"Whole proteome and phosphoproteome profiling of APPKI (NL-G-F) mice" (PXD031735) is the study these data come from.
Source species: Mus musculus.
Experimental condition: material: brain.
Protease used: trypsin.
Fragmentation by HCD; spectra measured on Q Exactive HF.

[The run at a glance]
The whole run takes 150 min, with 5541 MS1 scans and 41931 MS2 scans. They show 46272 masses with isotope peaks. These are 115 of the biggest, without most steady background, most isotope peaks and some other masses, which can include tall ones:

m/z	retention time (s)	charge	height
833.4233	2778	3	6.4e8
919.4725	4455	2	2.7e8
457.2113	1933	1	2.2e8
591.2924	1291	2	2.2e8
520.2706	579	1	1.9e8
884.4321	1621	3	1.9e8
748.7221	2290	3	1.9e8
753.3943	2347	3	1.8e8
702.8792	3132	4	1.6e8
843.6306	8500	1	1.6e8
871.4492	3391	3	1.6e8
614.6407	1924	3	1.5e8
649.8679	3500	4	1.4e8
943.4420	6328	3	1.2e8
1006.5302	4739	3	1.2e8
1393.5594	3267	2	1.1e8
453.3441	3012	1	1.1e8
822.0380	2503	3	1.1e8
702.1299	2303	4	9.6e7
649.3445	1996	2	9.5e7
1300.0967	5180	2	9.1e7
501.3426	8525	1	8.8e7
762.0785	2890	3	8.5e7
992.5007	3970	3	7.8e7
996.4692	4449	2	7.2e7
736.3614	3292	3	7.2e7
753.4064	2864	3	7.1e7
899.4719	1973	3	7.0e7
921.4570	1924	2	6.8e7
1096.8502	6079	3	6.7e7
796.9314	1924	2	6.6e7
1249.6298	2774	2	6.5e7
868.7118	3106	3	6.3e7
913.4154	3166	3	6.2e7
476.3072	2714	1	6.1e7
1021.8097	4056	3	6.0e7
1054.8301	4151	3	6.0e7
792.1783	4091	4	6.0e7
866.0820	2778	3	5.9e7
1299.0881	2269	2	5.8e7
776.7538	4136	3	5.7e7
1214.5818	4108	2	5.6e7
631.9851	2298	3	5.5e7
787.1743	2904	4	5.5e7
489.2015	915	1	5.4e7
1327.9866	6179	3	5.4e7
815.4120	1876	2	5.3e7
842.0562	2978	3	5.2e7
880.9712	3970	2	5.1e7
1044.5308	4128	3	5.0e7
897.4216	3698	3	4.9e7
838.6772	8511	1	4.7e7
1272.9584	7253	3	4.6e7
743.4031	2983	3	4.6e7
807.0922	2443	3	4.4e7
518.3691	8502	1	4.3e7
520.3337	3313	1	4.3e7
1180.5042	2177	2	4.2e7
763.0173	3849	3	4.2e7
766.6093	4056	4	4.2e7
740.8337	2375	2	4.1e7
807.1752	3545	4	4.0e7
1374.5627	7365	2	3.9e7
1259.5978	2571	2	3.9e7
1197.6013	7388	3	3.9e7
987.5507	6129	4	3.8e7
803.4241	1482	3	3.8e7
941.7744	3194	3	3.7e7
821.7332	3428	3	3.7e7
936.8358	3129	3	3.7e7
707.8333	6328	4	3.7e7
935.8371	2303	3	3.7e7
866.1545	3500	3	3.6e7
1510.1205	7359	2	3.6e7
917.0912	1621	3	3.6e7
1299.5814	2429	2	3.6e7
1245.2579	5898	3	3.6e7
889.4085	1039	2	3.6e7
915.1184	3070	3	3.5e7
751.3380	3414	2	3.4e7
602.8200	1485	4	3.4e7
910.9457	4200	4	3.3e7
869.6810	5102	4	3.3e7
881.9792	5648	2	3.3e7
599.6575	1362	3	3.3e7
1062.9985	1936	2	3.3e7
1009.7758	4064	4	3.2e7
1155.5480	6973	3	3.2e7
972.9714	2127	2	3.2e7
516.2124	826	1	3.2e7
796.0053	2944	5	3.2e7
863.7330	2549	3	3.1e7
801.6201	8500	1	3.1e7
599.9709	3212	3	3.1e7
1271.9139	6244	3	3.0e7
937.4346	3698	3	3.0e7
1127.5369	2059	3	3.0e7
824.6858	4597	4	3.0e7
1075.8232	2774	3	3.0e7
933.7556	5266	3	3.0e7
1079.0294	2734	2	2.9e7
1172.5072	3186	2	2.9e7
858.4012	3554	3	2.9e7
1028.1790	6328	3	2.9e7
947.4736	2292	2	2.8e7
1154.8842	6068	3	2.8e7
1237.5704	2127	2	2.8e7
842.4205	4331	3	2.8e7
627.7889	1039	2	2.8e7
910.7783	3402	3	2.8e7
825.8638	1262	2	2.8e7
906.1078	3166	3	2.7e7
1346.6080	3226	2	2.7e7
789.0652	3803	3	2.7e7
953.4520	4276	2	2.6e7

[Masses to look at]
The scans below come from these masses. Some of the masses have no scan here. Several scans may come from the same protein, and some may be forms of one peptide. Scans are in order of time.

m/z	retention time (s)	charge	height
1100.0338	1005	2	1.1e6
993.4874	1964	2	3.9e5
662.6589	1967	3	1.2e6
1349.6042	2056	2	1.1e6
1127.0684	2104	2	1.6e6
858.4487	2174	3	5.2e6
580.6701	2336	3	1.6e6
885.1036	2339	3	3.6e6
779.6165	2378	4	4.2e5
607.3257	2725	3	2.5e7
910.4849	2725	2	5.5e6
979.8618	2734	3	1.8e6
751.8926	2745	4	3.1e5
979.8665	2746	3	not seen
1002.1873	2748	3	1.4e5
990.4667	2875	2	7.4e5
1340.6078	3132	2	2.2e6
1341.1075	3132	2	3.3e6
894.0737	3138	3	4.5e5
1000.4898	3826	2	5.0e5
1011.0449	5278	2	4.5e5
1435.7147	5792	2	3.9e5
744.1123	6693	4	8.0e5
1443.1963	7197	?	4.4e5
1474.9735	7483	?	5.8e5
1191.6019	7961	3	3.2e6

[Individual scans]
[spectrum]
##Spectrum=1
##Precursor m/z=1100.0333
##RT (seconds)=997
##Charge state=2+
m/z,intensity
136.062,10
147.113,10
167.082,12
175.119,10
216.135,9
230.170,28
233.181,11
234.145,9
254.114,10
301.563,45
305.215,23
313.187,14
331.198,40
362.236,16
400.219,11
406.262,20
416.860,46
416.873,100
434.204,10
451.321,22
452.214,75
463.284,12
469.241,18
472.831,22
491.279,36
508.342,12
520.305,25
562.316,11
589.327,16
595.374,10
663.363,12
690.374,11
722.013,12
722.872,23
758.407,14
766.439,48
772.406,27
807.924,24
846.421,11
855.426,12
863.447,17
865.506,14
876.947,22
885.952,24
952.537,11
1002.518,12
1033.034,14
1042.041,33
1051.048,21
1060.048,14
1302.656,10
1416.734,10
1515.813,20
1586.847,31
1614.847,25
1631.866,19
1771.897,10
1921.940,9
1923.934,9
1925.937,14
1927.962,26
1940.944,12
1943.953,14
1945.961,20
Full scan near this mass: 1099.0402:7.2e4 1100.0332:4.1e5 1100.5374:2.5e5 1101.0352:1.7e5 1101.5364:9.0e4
Labelled peaks:
451.321: y1+
508.342: y2+
595.374: y3+
766.439: y6+
865.506: y7+
952.537: y8+
406.262: b1+
520.305: b2+
589.327: b3-H3PO4+
690.374: b4-H3PO4+
1051.048: p-H3PO4++
305.215: tag ion
Peptide: [TMTpro]-TNS[Phospho]TGGSSGNSVGGGSGK[TMTpro]
Estimated confidence: 75%
Lower-ranked matches: [TMTpro]-TNST[Phospho]GGSSGNSVGGGSGK[TMTpro] (confidence 15%)
The site of the modification is ambiguous.
Protein: ELKS/Rab6-interacting/CAST family member 1 (Erc1, Q99MI1)

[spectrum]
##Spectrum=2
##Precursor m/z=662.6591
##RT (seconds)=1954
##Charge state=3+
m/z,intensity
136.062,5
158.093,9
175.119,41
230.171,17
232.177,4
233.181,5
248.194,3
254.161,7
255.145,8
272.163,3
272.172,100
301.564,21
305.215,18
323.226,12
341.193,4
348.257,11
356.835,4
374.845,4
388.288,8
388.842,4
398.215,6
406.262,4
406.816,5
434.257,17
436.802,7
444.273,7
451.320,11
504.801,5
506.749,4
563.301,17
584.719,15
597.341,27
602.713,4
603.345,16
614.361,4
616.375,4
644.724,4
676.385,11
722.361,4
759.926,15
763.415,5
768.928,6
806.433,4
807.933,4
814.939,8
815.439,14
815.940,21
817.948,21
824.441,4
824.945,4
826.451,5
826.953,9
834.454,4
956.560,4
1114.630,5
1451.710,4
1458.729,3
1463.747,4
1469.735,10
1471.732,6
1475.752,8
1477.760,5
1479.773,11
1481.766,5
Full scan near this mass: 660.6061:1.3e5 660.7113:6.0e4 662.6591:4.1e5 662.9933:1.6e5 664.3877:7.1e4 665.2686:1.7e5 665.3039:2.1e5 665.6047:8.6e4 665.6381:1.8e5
Labelled peaks:
175.119: y1+
272.172: y2+
434.257: b1+
563.301: b2+
676.385: b3+
763.415: b4+
834.454: b5+
158.093: y1-NH3+
254.161: y2-H2O+
255.145: y2-NH3+
341.193: y3-H3PO4+
398.215: y4-H3PO4+
444.273: y6-H3PO4++
406.262: a1+
272.163: LSA internal
305.215: tag ion
Peptide: [TMTpro]-EELSAS[Phospho]GK[TMTpro]GS[Phospho]PR
Estimated confidence: 98%
Protein: Apoptosis-inducing factor 3 (Aifm3, Q3TY86)

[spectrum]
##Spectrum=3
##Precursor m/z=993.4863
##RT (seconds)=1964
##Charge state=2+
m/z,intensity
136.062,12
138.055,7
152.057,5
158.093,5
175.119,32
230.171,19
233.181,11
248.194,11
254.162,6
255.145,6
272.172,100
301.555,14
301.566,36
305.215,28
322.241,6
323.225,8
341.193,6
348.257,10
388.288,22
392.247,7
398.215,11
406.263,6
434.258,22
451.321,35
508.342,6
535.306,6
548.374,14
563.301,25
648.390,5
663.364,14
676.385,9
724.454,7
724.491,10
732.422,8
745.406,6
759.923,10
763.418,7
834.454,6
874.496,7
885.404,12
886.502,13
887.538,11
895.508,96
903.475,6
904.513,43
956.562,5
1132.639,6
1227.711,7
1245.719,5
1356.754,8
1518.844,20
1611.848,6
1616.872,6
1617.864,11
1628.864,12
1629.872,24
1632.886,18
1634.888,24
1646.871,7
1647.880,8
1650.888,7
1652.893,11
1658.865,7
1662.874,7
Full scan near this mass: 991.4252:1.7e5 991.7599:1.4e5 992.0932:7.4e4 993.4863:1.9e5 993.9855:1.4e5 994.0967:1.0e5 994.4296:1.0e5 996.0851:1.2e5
Same neutral mass as scan 2, at another charge and at about the same time. Recurring here: that scan's b1+, b2+, b3+, b4+, b5+, y1+ and y2+.
Labelled peaks:
175.119: y1+
272.172: y2+
434.258: b1+
563.301: b2+
676.385: b3+
763.418: b4+
834.454: b5+
158.093: y1-NH3+
254.162: y2-H2O+
255.145: y2-NH3+
341.193: y3-H3PO4+
398.215: y4-H3PO4+
887.538: y6-H3PO4+
745.406: b4-H2O+
903.475: b6-H3PO4+
406.263: a1+
535.306: a2+
648.390: a3+
305.215: tag ion
Peptide: [TMTpro]-EELSAS[Phospho]GK[TMTpro]GS[Phospho]PR
Estimated confidence: 99%
Protein: Apoptosis-inducing factor 3 (Aifm3, Q3TY86)

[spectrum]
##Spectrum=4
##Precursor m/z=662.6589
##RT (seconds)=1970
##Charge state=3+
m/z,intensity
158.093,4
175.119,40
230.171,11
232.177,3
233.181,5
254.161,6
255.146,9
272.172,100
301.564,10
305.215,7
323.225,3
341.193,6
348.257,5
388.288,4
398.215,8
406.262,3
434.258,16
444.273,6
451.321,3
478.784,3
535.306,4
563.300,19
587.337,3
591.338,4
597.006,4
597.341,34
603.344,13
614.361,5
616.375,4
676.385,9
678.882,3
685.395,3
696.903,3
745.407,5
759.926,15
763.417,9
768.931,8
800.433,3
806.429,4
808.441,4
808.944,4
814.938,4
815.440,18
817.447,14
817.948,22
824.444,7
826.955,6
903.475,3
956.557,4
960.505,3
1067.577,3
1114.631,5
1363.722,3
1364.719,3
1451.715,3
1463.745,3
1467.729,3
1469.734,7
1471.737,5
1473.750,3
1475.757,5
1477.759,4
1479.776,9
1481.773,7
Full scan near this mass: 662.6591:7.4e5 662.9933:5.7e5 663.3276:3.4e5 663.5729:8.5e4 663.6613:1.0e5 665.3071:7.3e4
Same precursor as scan 2 and at about the same time. The peaks in common include that scan's b1+, b2+, b3+, b4+, y1+ and y2+.
Labelled peaks:
175.119: y1+
272.172: y2+
434.258: b1+
563.300: b2+
676.385: b3+
763.417: b4+
158.093: y1-NH3+
254.161: y2-H2O+
255.146: y2-NH3+
341.193: y3-H3PO4+
398.215: y4-H3PO4+
444.273: y6-H3PO4++
745.407: b4-H2O+
903.475: b6-H3PO4+
960.505: b7-H3PO4+
1473.750: b8-NH3+
696.903: b8-H3PO4++
406.262: a1+
535.306: a2+
305.215: tag ion
Peptide: [TMTpro]-EELSAS[Phospho]GK[TMTpro]GS[Phospho]PR
Estimated confidence: 95%
Protein: Apoptosis-inducing factor 3 (Aifm3, Q3TY86)

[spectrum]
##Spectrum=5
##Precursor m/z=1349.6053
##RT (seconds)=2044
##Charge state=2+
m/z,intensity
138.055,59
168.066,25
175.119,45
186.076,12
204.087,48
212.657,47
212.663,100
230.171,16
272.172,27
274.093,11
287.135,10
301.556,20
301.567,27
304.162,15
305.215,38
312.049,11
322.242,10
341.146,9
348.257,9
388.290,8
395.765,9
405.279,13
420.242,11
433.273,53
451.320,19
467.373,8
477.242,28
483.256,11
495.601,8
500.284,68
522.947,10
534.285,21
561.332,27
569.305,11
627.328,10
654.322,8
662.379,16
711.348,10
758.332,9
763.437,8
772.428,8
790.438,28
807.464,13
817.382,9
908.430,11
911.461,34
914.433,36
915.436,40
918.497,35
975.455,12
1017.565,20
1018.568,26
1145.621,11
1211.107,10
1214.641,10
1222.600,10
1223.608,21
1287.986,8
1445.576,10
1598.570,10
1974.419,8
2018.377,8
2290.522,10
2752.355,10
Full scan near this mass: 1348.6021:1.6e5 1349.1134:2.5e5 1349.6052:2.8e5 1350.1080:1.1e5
Labelled peaks:
175.119: y1+
304.162: y2+
500.284: y4+
433.273: b1+
561.332: b2+
662.379: b3+
790.438: b4+
918.497: b5+
1017.565: b6+
1145.621: b7+
287.135: y2-NH3+
483.256: y4-NH3+
569.305: y5-H3PO4+
817.382: y7-H3PO4+
975.455: y9-H3PO4+
772.428: b4-H2O+
1214.641: b8-H3PO4+
405.279: a1+
305.215: tag ion
1018.568: b6+ iso1
Peptide: [TMTpro]-QQTQQVQS[Phospho]PVDSATM[Oxidation]S[Phospho]PVER via the M+2 peak
Estimated confidence: 95%
Protein: RAS protein activator like 2 (Rasal2, E9PW37)

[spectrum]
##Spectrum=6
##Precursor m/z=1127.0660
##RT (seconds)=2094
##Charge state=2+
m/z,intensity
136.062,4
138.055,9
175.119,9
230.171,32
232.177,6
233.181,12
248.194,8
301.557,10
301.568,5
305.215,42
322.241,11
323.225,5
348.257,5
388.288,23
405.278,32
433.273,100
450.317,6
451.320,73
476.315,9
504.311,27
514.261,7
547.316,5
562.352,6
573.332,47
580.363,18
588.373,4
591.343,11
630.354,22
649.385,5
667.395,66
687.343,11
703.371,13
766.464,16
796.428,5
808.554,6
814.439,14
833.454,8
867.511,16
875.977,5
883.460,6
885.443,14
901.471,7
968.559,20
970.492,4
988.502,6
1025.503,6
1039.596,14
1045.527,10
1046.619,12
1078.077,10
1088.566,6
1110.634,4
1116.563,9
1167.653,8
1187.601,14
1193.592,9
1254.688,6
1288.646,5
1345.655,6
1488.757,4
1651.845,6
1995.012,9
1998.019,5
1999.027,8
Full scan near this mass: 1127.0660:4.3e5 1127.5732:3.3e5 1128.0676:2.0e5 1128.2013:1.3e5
Labelled peaks:
451.320: y1+
580.363: y2+
667.395: y3+
766.464: y4+
867.511: y5+
968.559: y6+
1039.596: y7+
1110.634: y8+
1167.653: y9+
1254.688: y10+
433.273: b1+
504.311: b2+
562.352: y2-H2O+
649.385: y3-H2O+
1651.845: y15-H3PO4+
573.332: b3-H3PO4+
630.354: b4-H3PO4+
814.439: b6-H3PO4+
901.471: b7-H3PO4+
988.502: b8-H3PO4+
1045.527: b9-H3PO4+
1116.563: b10-H3PO4+
1187.601: b11-H3PO4+
1288.646: b12-H3PO4+
1488.757: b14-H3PO4+
405.278: a1+
476.315: a2+
1078.077: p-H3PO4++
305.215: tag ion
Peptide: [TMTpro]-QAS[Phospho]GPSSSGAATTVSEK[TMTpro]
Estimated confidence: 50%
Lower-ranked matches: [TMTpro]-QASGPS[Phospho]SSGAATTVSEK[TMTpro] (confidence 30%); [TMTpro]-QASGPSS[Phospho]SGAATTVSEK[TMTpro] (confidence 15%)
The site of the modification is ambiguous.
Protein: CAP-Gly domain-containing linker protein 2 (Clip2, Q9Z0H8)

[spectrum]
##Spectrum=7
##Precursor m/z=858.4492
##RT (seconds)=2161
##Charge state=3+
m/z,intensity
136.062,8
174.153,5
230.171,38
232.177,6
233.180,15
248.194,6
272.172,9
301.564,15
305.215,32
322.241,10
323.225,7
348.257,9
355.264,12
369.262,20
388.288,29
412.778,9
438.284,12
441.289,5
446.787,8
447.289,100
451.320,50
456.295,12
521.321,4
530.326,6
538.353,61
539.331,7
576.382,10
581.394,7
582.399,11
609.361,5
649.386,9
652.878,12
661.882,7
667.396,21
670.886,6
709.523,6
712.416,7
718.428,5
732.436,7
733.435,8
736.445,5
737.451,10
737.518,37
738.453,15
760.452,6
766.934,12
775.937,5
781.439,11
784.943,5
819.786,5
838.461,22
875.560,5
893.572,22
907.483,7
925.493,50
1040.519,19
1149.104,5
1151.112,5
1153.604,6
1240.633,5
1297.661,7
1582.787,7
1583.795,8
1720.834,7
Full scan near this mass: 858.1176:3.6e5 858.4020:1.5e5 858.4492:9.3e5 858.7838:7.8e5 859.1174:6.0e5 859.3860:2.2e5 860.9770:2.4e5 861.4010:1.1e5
Labelled peaks:
451.320: y1+
538.353: y2+
667.396: y3+
781.439: y4+
838.461: y5+
925.493: y6+
1040.519: y7+
1153.604: y8+
1240.633: y9+
1297.661: y10+
1582.787: y13+
737.518: b1+
369.262: b1++
412.778: b2++
521.321: y2-NH3+
649.386: y3-H2O+
907.483: y6-H2O+
893.572: b3-H3PO4+
447.289: b3-H3PO4++
539.331: b5-H3PO4++
661.882: b8-H3PO4++
718.428: b9-H3PO4++
775.937: b10-H3PO4++
709.523: a1+
305.215: tag ion
1583.795: y13+ iso1
Peptide: [TMTpro]-K[TMTpro]SS[Phospho]PSTGSLDSGNESK[TMTpro]
Estimated confidence: 98%
Protein: Arf-GAP with coiled-coil, ANK repeat and PH domain-containing protein 2 (Acap2, Q6ZQK5)

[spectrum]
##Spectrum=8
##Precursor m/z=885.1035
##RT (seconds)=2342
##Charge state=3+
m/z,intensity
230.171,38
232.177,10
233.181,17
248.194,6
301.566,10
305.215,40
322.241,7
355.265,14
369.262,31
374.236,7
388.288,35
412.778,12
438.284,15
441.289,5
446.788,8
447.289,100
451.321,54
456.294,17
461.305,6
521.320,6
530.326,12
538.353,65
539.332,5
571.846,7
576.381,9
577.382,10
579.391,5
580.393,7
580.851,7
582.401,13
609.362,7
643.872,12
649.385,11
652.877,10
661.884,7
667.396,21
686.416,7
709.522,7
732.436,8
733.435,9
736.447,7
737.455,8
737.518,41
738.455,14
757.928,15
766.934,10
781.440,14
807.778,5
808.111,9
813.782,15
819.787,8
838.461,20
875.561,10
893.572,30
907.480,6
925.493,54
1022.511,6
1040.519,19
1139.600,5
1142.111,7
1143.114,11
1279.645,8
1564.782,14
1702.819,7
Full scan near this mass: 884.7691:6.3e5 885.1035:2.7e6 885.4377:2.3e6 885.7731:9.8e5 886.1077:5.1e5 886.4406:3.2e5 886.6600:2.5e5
Against scan 7, the neutral mass is about 79.96 Da heavier. Shared peaks include scan 7's b2++, y1+, y2+, y3+, y4+, y5+, y6+ and y7+.
Labelled peaks:
451.321: y1+
538.353: y2+
667.396: y3+
781.440: y4+
838.461: y5+
925.493: y6+
1040.519: y7+
737.518: b1+
369.262: b1++
412.778: b2++
649.385: y3-H2O+
907.480: y6-H2O+
1022.511: y7-H2O+
1279.645: y10-H3PO4+
1564.782: y13-H3PO4+
893.572: b3-H3PO4+
447.289: b3-H3PO4++
539.332: b5-H3PO4++
709.522: a1+
305.215: tag ion
Peptide: [TMTpro]-K[TMTpro]SS[Phospho]PSTGS[Phospho]LDSGNESK[TMTpro]
Estimated confidence: 75%
Lower-ranked matches: [TMTpro]-K[TMTpro]SS[Phospho]PST[Phospho]GSLDSGNESK[TMTpro] (confidence 20%)
The site of the modification is ambiguous.
Protein: Arf-GAP with coiled-coil, ANK repeat and PH domain-containing protein 2 (Acap2, Q6ZQK5)

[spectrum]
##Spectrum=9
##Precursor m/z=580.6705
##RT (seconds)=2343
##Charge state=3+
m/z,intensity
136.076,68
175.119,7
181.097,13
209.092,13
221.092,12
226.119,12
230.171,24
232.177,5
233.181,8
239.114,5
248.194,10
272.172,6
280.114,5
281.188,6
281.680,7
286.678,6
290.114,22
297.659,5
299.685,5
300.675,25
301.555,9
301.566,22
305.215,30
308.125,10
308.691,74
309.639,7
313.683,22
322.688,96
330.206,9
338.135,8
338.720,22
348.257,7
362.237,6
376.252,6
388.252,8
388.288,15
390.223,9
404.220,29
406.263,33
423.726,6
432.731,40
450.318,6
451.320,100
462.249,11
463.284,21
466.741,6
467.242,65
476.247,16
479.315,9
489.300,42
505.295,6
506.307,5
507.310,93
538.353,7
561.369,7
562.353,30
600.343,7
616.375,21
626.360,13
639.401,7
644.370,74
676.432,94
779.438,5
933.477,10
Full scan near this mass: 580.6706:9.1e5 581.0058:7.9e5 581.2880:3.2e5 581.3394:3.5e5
Labelled peaks:
451.320: y1+
676.432: y3+
338.720: y3++
406.263: b1+
507.310: b2+
644.370: b3+
322.688: b3++
404.220: b4++
432.731: b5++
476.247: b6++
561.369: y2-H2O+
562.353: y2-NH3+
281.680: y2-NH3++
330.206: y3-NH3++
489.300: b2-H2O+
626.360: b3-H2O+
313.683: b3-H2O++
423.726: b5-H2O++
933.477: b6-H2O+
467.242: b6-H2O++
479.315: a2+
616.375: a3+
221.092: YG internal
226.119: PQ internal
239.114: TH internal
290.114: YGS-H2O internal
308.125: YGS internal
136.076: immonium Y
305.215: tag ion
Peptide: [TMTpro]-TTHYGSLPQK[TMTpro]
Estimated confidence: 99%
Protein: Myelin basic protein (Mbp, P04370)

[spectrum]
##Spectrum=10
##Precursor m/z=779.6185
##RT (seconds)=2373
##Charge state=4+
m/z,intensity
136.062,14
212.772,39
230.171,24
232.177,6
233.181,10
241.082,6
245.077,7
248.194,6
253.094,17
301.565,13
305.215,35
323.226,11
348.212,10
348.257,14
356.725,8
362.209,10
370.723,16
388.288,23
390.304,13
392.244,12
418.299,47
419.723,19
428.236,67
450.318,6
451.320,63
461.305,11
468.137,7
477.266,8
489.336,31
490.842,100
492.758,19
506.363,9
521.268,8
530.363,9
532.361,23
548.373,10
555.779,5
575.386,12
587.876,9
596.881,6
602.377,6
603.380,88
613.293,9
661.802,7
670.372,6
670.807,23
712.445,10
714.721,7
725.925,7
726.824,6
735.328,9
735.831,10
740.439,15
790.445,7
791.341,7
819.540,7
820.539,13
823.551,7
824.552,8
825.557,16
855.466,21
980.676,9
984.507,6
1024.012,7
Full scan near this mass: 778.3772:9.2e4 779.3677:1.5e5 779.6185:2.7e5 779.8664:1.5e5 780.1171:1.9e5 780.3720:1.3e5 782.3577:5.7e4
Labelled peaks:
451.320: y1+
980.676: y3+
490.842: y3++
418.299: b1+
489.336: b2+
603.380: b3+
740.439: b4+
370.723: b4++
855.466: b5+
428.236: b5++
984.507: b6+
492.758: b6++
521.268: b7++
532.361: y4-H3PO4++
596.881: y5-H3PO4++
725.925: y7-H3PO4++
790.445: y8-H3PO4++
362.209: b4-NH3++
419.723: b5-NH3++
555.779: b8-H3PO4++
613.293: b9-H3PO4++
670.807: b10-H3PO4++
735.328: b11-H3PO4++
390.304: a1+
575.386: a3+
712.445: a4+
245.077: DE internal
253.094: HD internal
530.363: PK[TMTpro] internal
305.215: tag ion
735.831: b11-H3PO4++ iso1
Peptide: [TMTpro]-LANHDEGS[Phospho]DDEEEET[Phospho]PK[TMTpro]K[TMTpro]
Estimated confidence: 99%
Protein: Coiled-coil and C2 domain-containing protein 1A (Cc2d1a, Q8K1A6)

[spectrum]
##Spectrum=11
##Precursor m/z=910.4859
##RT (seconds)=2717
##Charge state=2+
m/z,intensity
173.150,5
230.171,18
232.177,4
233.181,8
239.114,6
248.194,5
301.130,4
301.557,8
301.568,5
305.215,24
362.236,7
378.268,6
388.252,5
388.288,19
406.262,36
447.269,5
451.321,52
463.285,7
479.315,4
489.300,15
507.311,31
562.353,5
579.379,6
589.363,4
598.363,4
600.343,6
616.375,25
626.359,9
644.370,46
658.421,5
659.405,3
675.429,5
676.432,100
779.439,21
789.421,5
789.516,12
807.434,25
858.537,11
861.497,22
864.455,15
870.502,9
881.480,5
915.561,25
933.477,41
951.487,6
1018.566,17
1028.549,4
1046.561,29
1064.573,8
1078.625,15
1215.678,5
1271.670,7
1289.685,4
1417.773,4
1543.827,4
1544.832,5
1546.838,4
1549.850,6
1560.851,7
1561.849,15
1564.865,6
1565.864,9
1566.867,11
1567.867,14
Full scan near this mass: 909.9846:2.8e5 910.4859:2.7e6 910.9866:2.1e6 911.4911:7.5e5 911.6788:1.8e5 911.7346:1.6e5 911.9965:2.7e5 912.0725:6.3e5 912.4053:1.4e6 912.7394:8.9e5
Relative to scan 9, the neutral mass is about 79.97 Da heavier. The peaks in common include scan 9's b1+, b2+, b3+, y1+ and y3+.
Labelled peaks:
451.321: y1+
579.379: y2+
676.432: y3+
789.516: y4+
406.262: b1+
507.311: b2+
644.370: b3+
807.434: b4+
864.455: b5+
562.353: y2-NH3+
658.421: y3-H2O+
659.405: y3-NH3+
858.537: y5-H3PO4+
915.561: y6-H3PO4+
1078.625: y7-H3PO4+
1215.678: y8-H3PO4+
489.300: b2-H2O+
626.359: b3-H2O+
789.421: b4-H2O+
933.477: b6-H3PO4+
1046.561: b7-H3PO4+
1271.670: b9-H3PO4+
378.268: a1+
479.315: a2+
616.375: a3+
779.439: a4+
861.497: p-H3PO4++
239.114: TH internal
301.130: HY internal
305.215: tag ion
Peptide: [TMTpro]-TTHYGS[Phospho]LPQK[TMTpro]
Estimated confidence: 99%
Protein: Myelin basic protein (Mbp, P04370)

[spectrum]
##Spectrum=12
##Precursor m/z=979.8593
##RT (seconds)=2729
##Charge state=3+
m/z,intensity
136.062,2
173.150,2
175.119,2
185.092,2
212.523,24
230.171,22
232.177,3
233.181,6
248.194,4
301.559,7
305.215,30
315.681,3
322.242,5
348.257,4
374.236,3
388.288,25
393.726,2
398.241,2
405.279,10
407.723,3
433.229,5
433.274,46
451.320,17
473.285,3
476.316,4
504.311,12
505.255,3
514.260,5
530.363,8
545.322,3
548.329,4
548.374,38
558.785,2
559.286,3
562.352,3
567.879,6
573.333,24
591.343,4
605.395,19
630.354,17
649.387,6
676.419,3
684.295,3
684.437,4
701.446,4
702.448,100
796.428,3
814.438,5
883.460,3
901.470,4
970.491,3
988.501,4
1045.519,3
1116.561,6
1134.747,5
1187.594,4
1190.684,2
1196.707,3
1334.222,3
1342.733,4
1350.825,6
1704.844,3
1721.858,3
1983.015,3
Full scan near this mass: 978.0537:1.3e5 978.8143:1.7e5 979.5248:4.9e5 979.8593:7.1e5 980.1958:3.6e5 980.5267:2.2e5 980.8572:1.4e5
Labelled peaks:
451.320: y1+
548.374: y2+
605.395: y3+
702.448: y4+
1134.747: y5+
567.879: y5++
1350.825: y7+
433.274: b1+
504.311: b2+
530.363: y2-H2O+
684.437: y4-H2O+
573.333: b3-H3PO4+
630.354: b4-H3PO4+
814.438: b6-H3PO4+
901.470: b7-H3PO4+
988.501: b8-H3PO4+
1045.519: b9-H3PO4+
1116.561: b10-H3PO4+
1187.594: b11-H3PO4+
1704.844: b16-H3PO4+
405.279: a1+
476.316: a2+
185.092: PS internal
562.352: EK[TMTpro] internal
649.387: SEK[TMTpro] internal
305.215: tag ion
Peptide: [TMTpro]-QAS[Phospho]GPSSSGAATTVSEK[TMTpro]PGPK[TMTpro] via the M+1 peak
Estimated confidence: 70%
Lower-ranked matches: [TMTpro]-QASGPS[Phospho]SSGAATTVSEK[TMTpro]PGPK[TMTpro] via the M+1 peak (confidence 25%)
The site of the modification is ambiguous.
Protein: CAP-Gly domain-containing linker protein 2 (Clip2, Q9Z0H8)

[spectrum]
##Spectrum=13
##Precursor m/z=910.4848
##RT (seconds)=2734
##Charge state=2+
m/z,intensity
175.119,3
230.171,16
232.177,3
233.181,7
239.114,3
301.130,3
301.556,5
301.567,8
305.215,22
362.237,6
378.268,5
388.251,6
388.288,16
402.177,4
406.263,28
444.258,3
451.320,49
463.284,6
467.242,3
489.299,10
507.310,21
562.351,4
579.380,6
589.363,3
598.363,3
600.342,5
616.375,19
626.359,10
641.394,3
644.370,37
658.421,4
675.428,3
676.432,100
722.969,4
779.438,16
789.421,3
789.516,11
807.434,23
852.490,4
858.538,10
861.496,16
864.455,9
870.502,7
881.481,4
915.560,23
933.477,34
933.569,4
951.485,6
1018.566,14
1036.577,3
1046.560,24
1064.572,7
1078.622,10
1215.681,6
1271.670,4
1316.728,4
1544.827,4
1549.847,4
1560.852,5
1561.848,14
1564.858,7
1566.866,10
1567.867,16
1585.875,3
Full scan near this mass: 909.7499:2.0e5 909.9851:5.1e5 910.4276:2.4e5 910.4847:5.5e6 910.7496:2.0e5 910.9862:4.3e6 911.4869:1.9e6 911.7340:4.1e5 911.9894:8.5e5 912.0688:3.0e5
The same precursor as scan 11 and at about the same time. The peaks in common include that scan's b2+, b3+, b4+, b5+, y1+, y2+, y3+ and y4+.
Labelled peaks:
451.320: y1+
579.380: y2+
676.432: y3+
789.516: y4+
406.263: b1+
507.310: b2+
644.370: b3+
807.434: b4+
864.455: b5+
562.351: y2-NH3+
658.421: y3-H2O+
858.538: y5-H3PO4+
915.560: y6-H3PO4+
1078.622: y7-H3PO4+
1215.681: y8-H3PO4+
1316.728: y9-H3PO4+
489.299: b2-H2O+
626.359: b3-H2O+
789.421: b4-H2O+
933.477: b6-H3PO4+
467.242: b6-H3PO4++
1046.560: b7-H3PO4+
1271.670: b9-H3PO4+
378.268: a1+
616.375: a3+
779.438: a4+
861.496: p-H3PO4++
239.114: TH internal
301.130: HY internal
402.177: THY internal
305.215: tag ion
Peptide: [TMTpro]-TTHYGS[Phospho]LPQK[TMTpro]
Estimated confidence: 99%
Protein: Myelin basic protein (Mbp, P04370)

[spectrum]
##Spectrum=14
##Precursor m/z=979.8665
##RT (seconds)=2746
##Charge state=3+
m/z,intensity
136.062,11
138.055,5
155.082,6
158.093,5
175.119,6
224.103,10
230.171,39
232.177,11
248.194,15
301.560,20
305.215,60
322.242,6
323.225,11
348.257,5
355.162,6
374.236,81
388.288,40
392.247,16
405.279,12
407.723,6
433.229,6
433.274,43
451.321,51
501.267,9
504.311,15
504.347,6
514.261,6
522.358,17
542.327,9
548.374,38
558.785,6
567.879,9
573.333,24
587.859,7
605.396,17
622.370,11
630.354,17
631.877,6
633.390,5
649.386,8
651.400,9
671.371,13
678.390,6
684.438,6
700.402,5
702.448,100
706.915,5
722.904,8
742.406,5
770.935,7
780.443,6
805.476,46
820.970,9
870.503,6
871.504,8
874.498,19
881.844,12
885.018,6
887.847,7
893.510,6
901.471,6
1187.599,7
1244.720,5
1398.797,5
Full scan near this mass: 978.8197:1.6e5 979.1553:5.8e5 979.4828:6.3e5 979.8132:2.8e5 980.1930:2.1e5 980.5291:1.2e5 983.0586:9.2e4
Labelled peaks:
451.321: y1+
548.374: y2+
605.396: y3+
702.448: y4+
567.879: y5++
433.274: b1+
504.311: b2+
684.438: y4-H2O+
573.333: b3-H3PO4+
630.354: b4-H3PO4+
901.471: b7-H3PO4+
1187.599: b11-H3PO4+
405.279: a1+
649.386: SEK[TMTpro] internal
305.215: tag ion
Peptide: [TMTpro]-QAS[Phospho]GPSSSGAATTVSEK[TMTpro]PGPK[TMTpro] via the M+1 peak
Estimated confidence: 85%
Protein: CAP-Gly domain-containing linker protein 2 (Clip2, Q9Z0H8)

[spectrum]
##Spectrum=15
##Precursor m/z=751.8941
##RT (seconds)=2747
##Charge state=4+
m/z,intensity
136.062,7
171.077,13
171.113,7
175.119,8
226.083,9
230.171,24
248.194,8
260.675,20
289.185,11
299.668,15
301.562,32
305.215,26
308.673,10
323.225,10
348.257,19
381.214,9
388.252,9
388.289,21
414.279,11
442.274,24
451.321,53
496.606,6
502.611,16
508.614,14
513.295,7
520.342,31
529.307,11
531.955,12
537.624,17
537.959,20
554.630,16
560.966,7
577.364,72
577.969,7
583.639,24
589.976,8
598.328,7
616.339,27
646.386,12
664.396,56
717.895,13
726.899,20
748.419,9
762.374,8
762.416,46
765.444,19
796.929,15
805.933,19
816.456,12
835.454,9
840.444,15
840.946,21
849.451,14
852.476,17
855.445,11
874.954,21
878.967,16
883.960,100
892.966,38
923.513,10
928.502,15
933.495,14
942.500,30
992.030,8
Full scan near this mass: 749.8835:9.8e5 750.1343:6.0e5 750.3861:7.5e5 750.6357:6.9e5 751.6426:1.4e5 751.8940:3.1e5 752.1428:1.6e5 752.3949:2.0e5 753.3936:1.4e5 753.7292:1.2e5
Labelled peaks:
451.321: y1+
762.374: y4+
442.274: b1+
529.307: b2+
616.339: b3+
308.673: b3++
513.295: b7++
726.899: b12++
762.416: b13++
508.614: b13+++
805.933: b14++
537.624: b14+++
849.451: b15++
892.966: b16++
942.500: b17++
992.030: b18++
520.342: y2-H3PO4+
260.675: y2-H3PO4++
577.364: y3-H3PO4+
289.185: y3-H3PO4++
664.396: y4-H3PO4+
765.444: y5-H3PO4+
852.476: y6-H3PO4+
923.513: y7-H3PO4+
598.328: b3-H2O+
299.668: b3-H2O++
717.895: b12-H2O++
796.929: b14-H2O++
840.444: b15-H2O++
883.960: b16-H2O++
933.495: b17-H2O++
414.279: a1+
171.113: VA internal
305.215: tag ion
537.959: b14+++ iso1
840.946: b15-H2O++ iso1
Peptide: [TMTpro]-HSSPVGRPSVGSASSSVVASTSGS[Phospho]K[TMTpro] via the M+1 peak
Estimated confidence: 99%
Protein: CAP-Gly domain-containing linker protein 2 (Clip2, Q9Z0H8)

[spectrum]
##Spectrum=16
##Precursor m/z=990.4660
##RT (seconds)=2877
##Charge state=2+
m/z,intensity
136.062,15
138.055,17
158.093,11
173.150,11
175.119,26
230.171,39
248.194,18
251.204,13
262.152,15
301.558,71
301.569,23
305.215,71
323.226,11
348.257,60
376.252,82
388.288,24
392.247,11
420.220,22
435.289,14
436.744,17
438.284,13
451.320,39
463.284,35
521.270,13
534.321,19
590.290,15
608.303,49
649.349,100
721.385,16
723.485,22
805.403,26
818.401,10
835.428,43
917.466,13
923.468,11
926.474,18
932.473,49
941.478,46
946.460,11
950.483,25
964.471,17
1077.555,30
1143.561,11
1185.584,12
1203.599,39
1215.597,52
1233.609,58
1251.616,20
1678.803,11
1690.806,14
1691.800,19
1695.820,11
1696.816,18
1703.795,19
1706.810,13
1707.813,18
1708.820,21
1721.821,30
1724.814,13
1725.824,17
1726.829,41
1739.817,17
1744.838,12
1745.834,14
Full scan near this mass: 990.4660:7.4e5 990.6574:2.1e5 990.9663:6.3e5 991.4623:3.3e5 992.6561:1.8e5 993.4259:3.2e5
Labelled peaks:
175.119: y1+
262.152: y2+
420.220: y4+
521.270: y5+
608.303: y6+
721.385: y7+
835.428: y8+
964.471: y9+
1077.555: y10+
376.252: b1+
463.284: b2+
534.321: b3+
649.349: b4+
158.093: y1-NH3+
590.290: y6-H2O+
818.401: y8-NH3+
946.460: y9-H2O+
1233.609: y12-H3PO4+
805.403: b6-H3PO4+
348.257: a1+
435.289: a2+
941.478: p-H3PO4++
305.215: tag ion
Peptide: [TMTpro]-ASADSS[Phospho]LENLSTASSR
Estimated confidence: 55%
Lower-ranked matches: [TMTpro]-ASADS[Phospho]SLENLSTASSR (confidence 45%)
The site of the modification is ambiguous.
Protein: RAS protein activator like 2 (Rasal2, E9PW37)

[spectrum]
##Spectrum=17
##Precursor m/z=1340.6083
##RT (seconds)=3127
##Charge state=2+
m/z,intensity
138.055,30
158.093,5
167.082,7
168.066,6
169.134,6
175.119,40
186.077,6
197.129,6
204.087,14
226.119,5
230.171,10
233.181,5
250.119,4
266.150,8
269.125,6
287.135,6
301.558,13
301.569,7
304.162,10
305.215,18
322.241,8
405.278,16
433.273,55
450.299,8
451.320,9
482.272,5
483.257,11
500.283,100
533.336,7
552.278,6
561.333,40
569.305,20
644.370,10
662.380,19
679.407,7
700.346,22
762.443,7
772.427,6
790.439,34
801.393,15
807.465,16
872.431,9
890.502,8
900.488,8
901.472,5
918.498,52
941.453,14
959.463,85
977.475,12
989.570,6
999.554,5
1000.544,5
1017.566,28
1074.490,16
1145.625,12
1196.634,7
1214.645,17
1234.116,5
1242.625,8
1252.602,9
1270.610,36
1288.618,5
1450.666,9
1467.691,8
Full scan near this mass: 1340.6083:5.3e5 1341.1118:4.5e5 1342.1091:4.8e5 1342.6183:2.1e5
Labelled peaks:
175.119: y1+
304.162: y2+
500.283: y4+
433.273: b1+
561.333: b2+
662.380: b3+
790.439: b4+
918.498: b5+
1017.566: b6+
1145.625: b7+
158.093: y1-NH3+
287.135: y2-NH3+
482.272: y4-H2O+
483.257: y4-NH3+
569.305: y5-H3PO4+
700.346: y6-H3PO4+
801.393: y7-H3PO4+
872.431: y8-H3PO4+
959.463: y9-H3PO4+
1074.490: y10-H3PO4+
1270.610: y12-H3PO4+
644.370: b3-H2O+
772.427: b4-H2O+
900.488: b5-H2O+
901.472: b5-NH3+
999.554: b6-H2O+
1000.544: b6-NH3+
1214.645: b8-H3PO4+
405.278: a1+
533.336: a2+
762.443: a4+
890.502: a5+
989.570: a6+
169.134: PV-CO internal
197.129: PV internal
305.215: tag ion
Peptide: [TMTpro]-QQTQQVQS[Phospho]PVDSATMS[Phospho]PVER
Estimated confidence: 99%
Protein: RAS protein activator like 2 (Rasal2, E9PW37)

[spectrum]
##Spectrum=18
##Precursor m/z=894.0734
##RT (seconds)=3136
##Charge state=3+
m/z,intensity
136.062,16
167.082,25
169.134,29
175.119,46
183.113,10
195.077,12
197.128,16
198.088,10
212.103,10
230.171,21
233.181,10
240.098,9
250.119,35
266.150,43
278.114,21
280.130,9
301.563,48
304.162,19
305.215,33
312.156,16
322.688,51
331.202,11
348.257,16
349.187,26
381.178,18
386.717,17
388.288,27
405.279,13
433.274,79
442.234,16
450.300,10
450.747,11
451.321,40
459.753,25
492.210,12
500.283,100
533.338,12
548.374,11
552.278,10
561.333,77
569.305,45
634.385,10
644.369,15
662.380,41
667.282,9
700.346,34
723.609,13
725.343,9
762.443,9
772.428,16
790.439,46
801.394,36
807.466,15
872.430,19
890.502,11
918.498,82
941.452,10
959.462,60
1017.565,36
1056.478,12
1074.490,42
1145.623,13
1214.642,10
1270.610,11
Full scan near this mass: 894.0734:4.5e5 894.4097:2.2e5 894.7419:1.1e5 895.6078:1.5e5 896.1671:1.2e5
The same neutral mass as scan 17, in a different charge state and at about the same time. Shared peaks include that scan's b3+, b4+, b5+, b6+, b7+, y1+, y2+ and y4+.
Labelled peaks:
175.119: y1+
304.162: y2+
500.283: y4+
667.282: y5+
433.274: b1+
561.333: b2+
662.380: b3+
790.439: b4+
918.498: b5+
1017.565: b6+
1145.623: b7+
569.305: y5-H3PO4+
700.346: y6-H3PO4+
801.394: y7-H3PO4+
872.430: y8-H3PO4+
959.462: y9-H3PO4+
1074.490: y10-H3PO4+
1270.610: y12-H3PO4+
644.369: b3-H2O+
772.428: b4-H2O+
1214.642: b8-H3PO4+
405.279: a1+
533.338: a2+
634.385: a3+
762.443: a4+
890.502: a5+
169.134: PV-CO internal
197.128: PV internal
312.156: PVD internal
305.215: tag ion
Peptide: [TMTpro]-QQTQQVQS[Phospho]PVDSATMS[Phospho]PVER
Estimated confidence: 99%
Protein: RAS protein activator like 2 (Rasal2, E9PW37)

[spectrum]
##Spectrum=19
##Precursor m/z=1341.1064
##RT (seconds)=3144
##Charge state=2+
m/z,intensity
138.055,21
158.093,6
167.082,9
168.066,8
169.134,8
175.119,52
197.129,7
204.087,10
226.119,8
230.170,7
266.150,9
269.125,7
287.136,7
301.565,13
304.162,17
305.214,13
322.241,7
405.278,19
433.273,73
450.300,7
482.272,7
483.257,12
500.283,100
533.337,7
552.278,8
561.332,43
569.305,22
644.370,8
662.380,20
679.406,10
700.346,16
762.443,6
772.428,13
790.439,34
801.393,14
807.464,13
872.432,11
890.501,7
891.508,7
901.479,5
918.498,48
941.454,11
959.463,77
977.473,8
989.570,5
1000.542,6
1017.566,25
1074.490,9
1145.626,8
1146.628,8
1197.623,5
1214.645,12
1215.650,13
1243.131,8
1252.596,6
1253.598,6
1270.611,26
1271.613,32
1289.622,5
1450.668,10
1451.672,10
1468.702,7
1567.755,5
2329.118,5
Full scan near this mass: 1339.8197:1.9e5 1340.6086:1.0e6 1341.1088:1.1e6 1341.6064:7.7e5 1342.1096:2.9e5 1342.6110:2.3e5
Labelled peaks:
175.119: y1+
304.162: y2+
500.283: y4+
433.273: b1+
561.332: b2+
662.380: b3+
790.439: b4+
918.498: b5+
1017.566: b6+
1145.626: b7+
158.093: y1-NH3+
287.136: y2-NH3+
482.272: y4-H2O+
483.257: y4-NH3+
569.305: y5-H3PO4+
700.346: y6-H3PO4+
801.393: y7-H3PO4+
872.432: y8-H3PO4+
959.463: y9-H3PO4+
1074.490: y10-H3PO4+
1270.611: y12-H3PO4+
644.370: b3-H2O+
772.428: b4-H2O+
901.479: b5-NH3+
1000.542: b6-NH3+
1214.645: b8-H3PO4+
405.278: a1+
533.337: a2+
762.443: a4+
890.501: a5+
989.570: a6+
169.134: PV-CO internal
197.129: PV internal
305.214: tag ion
891.508: a5+ iso1
1146.628: b7+ iso1
1215.650: b8-H3PO4+ iso1
1271.613: y12-H3PO4+ iso1
Peptide: [TMTpro]-QQTQQVQS[Phospho]PVDSATMS[Phospho]PVER via the M+1 peak
Estimated confidence: 99%
Protein: RAS protein activator like 2 (Rasal2, E9PW37)

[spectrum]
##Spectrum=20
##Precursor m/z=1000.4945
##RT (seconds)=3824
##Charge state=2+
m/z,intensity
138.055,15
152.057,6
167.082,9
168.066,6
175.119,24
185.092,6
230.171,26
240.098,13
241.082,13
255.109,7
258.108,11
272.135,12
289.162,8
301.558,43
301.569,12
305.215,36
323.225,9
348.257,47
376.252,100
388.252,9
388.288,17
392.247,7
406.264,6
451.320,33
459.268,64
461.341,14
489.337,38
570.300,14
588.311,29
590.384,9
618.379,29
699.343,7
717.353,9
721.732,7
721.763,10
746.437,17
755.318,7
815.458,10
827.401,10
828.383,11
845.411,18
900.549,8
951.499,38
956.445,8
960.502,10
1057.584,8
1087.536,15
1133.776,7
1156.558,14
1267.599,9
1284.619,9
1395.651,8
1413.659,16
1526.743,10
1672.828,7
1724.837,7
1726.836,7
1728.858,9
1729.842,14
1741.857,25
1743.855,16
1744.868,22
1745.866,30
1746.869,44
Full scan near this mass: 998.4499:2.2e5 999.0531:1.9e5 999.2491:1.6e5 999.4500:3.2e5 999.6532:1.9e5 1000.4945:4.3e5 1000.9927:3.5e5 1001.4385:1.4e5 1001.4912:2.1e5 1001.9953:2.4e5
Labelled peaks:
175.119: y1+
289.162: y2+
459.268: y4+
588.311: y5+
717.353: y6+
845.411: y7+
1087.536: y9+
376.252: b1+
489.337: b2+
618.379: b3+
746.437: b4+
272.135: y2-NH3+
570.300: y5-H2O+
699.343: y6-H2O+
827.401: y7-H2O+
828.383: y7-NH3+
956.445: y8-H2O+
1156.558: y10-H3PO4+
1284.619: y11-H3PO4+
1413.659: y12-H3PO4+
1526.743: y13-H3PO4+
815.458: b5-H3PO4+
1057.584: b7-H3PO4+
348.257: a1+
461.341: a2+
590.384: a3+
951.499: p-H3PO4++
240.098: EQ-H2O internal
258.108: EQ internal
305.215: tag ion
Peptide: [TMTpro]-AIEQS[Phospho]IEQEEGLNR
Estimated confidence: 90%
Protein: Syntaxin-1B (Stx1b, P61264)

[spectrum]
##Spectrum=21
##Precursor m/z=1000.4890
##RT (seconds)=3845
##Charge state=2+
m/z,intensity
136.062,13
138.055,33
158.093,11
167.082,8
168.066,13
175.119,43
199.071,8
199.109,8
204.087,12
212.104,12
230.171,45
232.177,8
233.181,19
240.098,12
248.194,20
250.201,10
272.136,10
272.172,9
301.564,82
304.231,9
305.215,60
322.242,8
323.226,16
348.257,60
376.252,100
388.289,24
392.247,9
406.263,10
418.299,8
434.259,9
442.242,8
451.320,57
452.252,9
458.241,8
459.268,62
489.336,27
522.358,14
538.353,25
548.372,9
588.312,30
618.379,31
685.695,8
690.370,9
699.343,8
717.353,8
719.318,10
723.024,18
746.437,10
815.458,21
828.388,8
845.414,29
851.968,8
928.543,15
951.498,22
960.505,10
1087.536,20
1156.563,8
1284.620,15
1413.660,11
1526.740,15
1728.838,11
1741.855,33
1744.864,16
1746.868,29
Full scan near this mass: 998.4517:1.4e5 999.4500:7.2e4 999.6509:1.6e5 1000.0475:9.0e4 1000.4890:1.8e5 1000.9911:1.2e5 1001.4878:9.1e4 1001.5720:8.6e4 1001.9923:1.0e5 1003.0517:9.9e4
Same precursor as scan 20 and at about the same time. Recurring here: that scan's b3+, b4+, y1+, y4+, y5+, y6+, y7+ and y9+.
Labelled peaks:
175.119: y1+
459.268: y4+
588.312: y5+
717.353: y6+
845.414: y7+
1087.536: y9+
376.252: b1+
489.336: b2+
618.379: b3+
746.437: b4+
158.093: y1-NH3+
272.136: y2-NH3+
442.242: y4-NH3+
699.343: y6-H2O+
828.388: y7-NH3+
1156.563: y10-H3PO4+
1284.620: y11-H3PO4+
1413.660: y12-H3PO4+
1526.740: y13-H3PO4+
815.458: b5-H3PO4+
928.543: b6-H3PO4+
348.257: a1+
951.498: p-H3PO4++
305.215: tag ion
Peptide: [TMTpro]-AIEQS[Phospho]IEQEEGLNR
Estimated confidence: 99%
Protein: Syntaxin-1B (Stx1b, P61264)

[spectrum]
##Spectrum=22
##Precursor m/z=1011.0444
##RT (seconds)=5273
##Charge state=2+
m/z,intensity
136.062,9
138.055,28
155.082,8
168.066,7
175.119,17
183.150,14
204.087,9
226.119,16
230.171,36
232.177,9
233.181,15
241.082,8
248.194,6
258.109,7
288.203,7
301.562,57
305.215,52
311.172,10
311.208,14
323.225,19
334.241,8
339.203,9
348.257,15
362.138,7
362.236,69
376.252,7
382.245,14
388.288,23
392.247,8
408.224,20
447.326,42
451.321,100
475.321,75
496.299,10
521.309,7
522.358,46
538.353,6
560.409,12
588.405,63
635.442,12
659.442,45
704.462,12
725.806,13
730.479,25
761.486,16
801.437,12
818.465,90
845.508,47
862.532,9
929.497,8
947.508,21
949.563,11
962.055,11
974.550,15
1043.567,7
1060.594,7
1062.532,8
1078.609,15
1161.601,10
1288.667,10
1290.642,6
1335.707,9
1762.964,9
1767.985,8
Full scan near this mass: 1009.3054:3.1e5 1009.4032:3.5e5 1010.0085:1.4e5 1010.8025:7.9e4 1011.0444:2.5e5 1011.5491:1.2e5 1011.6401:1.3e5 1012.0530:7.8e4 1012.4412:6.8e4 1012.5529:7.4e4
Labelled peaks:
451.321: y1+
522.358: y2+
635.442: y3+
362.236: b1+
475.321: b2+
588.405: b3+
659.442: b4+
730.479: b5+
845.508: b6+
974.550: b7+
704.462: y4-H3PO4+
761.486: y5-H3PO4+
862.532: y6-H3PO4+
949.563: y7-H3PO4+
1078.609: y8-H3PO4+
1335.707: y11-H3PO4+
1043.567: b8-H2O+
1288.667: b11-H3PO4+
334.241: a1+
447.326: a2+
560.409: a3+
962.055: p-H3PO4++
258.109: AAD internal
305.215: tag ion
Peptide: [TMTpro]-GILAADESTGS[Phospho]IAK[TMTpro]
Estimated confidence: 95%
Protein: Fructose-bisphosphate aldolase A (Aldoa, P05064)

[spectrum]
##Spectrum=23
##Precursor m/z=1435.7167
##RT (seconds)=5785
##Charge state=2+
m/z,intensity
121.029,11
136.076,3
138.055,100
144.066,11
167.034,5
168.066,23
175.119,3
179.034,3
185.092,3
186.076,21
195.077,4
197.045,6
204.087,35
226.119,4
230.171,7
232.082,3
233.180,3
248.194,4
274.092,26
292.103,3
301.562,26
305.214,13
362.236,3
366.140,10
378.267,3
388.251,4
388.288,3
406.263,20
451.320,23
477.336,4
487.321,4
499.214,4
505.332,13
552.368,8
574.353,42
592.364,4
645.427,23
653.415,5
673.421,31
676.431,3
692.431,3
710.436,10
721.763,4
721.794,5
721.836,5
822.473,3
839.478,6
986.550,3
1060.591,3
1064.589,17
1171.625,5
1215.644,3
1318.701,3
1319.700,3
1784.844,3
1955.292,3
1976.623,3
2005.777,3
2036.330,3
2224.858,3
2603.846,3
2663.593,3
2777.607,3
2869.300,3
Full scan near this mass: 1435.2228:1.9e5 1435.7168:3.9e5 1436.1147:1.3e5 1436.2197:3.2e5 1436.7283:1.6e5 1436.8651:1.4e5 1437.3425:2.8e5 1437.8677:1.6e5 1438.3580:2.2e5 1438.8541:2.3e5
Labelled peaks:
451.320: y1+
552.368: y2+
653.415: y3+
710.436: y4+
839.478: y5+
1064.589: y7+
406.263: b1+
505.332: b2+
692.431: y4-H2O+
487.321: b2-H2O+
574.353: b3-H3PO4+
673.421: b4-H3PO4+
986.550: b7-H3PO4+
1171.625: b9-H3PO4+
1318.701: b10-H3PO4+
378.267: a1+
477.336: a2+
366.140: VS[Phospho]V internal
499.214: PSEGQ internal
136.076: immonium Y
305.214: tag ion
1319.700: b10-H3PO4+ iso1
Peptide: [TMTpro]-TVS[Phospho]VPSEGQFPEYPQEGTTK[TMTpro] via the M+1 peak
Estimated confidence: 65%
Lower-ranked matches: [TMTpro]-TVSVPS[Phospho]EGQFPEYPQEGTTK[TMTpro] via the M+1 peak (confidence 30%)
The site of the modification is ambiguous.
Protein: RAS protein activator like 2 (Rasal2, E9PW37)

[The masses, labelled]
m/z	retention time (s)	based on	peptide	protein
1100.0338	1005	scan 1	[TMTpro]-TNS[Phospho]TGGSSGNSVGGGSGK[TMTpro] (site uncertain)	Erc1
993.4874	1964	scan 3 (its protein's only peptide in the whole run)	[TMTpro]-EELSAS[Phospho]GK[TMTpro]GS[Phospho]PR	Aifm3 (rests on one peptide)
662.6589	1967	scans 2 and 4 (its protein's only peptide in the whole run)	[TMTpro]-EELSAS[Phospho]GK[TMTpro]GS[Phospho]PR	Aifm3 (rests on one peptide)
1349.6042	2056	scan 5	[TMTpro]-QQTQQVQS[Phospho]PVDSATM[Oxidation]S[Phospho]PVER via the M+2 peak	Rasal2
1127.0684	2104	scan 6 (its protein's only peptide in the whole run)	[TMTpro]-QAS[Phospho]GPSSSGAATTVSEK[TMTpro] (site uncertain)	Clip2 (rests on one peptide)
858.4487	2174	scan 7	[TMTpro]-K[TMTpro]SS[Phospho]PSTGSLDSGNESK[TMTpro]	Acap2
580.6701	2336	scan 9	[TMTpro]-TTHYGSLPQK[TMTpro]	Mbp
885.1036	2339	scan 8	[TMTpro]-K[TMTpro]SS[Phospho]PSTGS[Phospho]LDSGNESK[TMTpro] (site uncertain)	Acap2
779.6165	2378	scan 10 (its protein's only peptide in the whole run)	[TMTpro]-LANHDEGS[Phospho]DDEEEET[Phospho]PK[TMTpro]K[TMTpro]	Cc2d1a (rests on one peptide)
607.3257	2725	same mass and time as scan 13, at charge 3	[TMTpro]-TTHYGS[Phospho]LPQK[TMTpro]	Mbp
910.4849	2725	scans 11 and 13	[TMTpro]-TTHYGS[Phospho]LPQK[TMTpro]	Mbp
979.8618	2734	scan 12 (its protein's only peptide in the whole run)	[TMTpro]-QAS[Phospho]GPSSSGAATTVSEK[TMTpro]PGPK[TMTpro] via the M+1 peak (site uncertain)	Clip2 (rests on one peptide)
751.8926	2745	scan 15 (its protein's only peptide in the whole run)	[TMTpro]-HSSPVGRPSVGSASSSVVASTSGS[Phospho]K[TMTpro] via the M+1 peak	Clip2 (rests on one peptide)
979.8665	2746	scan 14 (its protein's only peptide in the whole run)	[TMTpro]-QAS[Phospho]GPSSSGAATTVSEK[TMTpro]PGPK[TMTpro] via the M+1 peak	Clip2 (rests on one peptide)
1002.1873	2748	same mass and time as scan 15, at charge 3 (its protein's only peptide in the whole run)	[TMTpro]-HSSPVGRPSVGSASSSVVASTSGS[Phospho]K[TMTpro] via the M+1 peak	Clip2 (rests on one peptide)
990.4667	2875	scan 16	[TMTpro]-ASADSS[Phospho]LENLSTASSR (site uncertain)	Rasal2
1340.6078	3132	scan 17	[TMTpro]-QQTQQVQS[Phospho]PVDSATMS[Phospho]PVER	Rasal2
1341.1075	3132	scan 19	[TMTpro]-QQTQQVQS[Phospho]PVDSATMS[Phospho]PVER via the M+1 peak	Rasal2
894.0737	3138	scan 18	[TMTpro]-QQTQQVQS[Phospho]PVDSATMS[Phospho]PVER	Rasal2
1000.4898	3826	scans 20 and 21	[TMTpro]-AIEQS[Phospho]IEQEEGLNR	Stx1b
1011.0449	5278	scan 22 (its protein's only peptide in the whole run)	[TMTpro]-GILAADESTGS[Phospho]IAK[TMTpro]	Aldoa (rests on one peptide)
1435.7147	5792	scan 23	[TMTpro]-TVS[Phospho]VPSEGQFPEYPQEGTTK[TMTpro] via the M+1 peak (site uncertain)	Rasal2
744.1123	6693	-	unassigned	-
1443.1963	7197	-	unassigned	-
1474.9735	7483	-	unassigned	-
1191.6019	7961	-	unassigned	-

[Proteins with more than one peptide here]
- Scans 5, 16, 17, 18, 19 and 23: 3 peptides of RAS protein activator like 2 (Rasal2, E9PW37). These scans cover residues 131-150, 945-960 and 1086-1105 of its 1286 residues.
- Scans 6, 12, 14 and 15: 3 peptides of CAP-Gly domain-containing linker protein 2 (Clip2, Q9Z0H8). These scans cover residues 16-40 and 48-68 of its 1047 residues.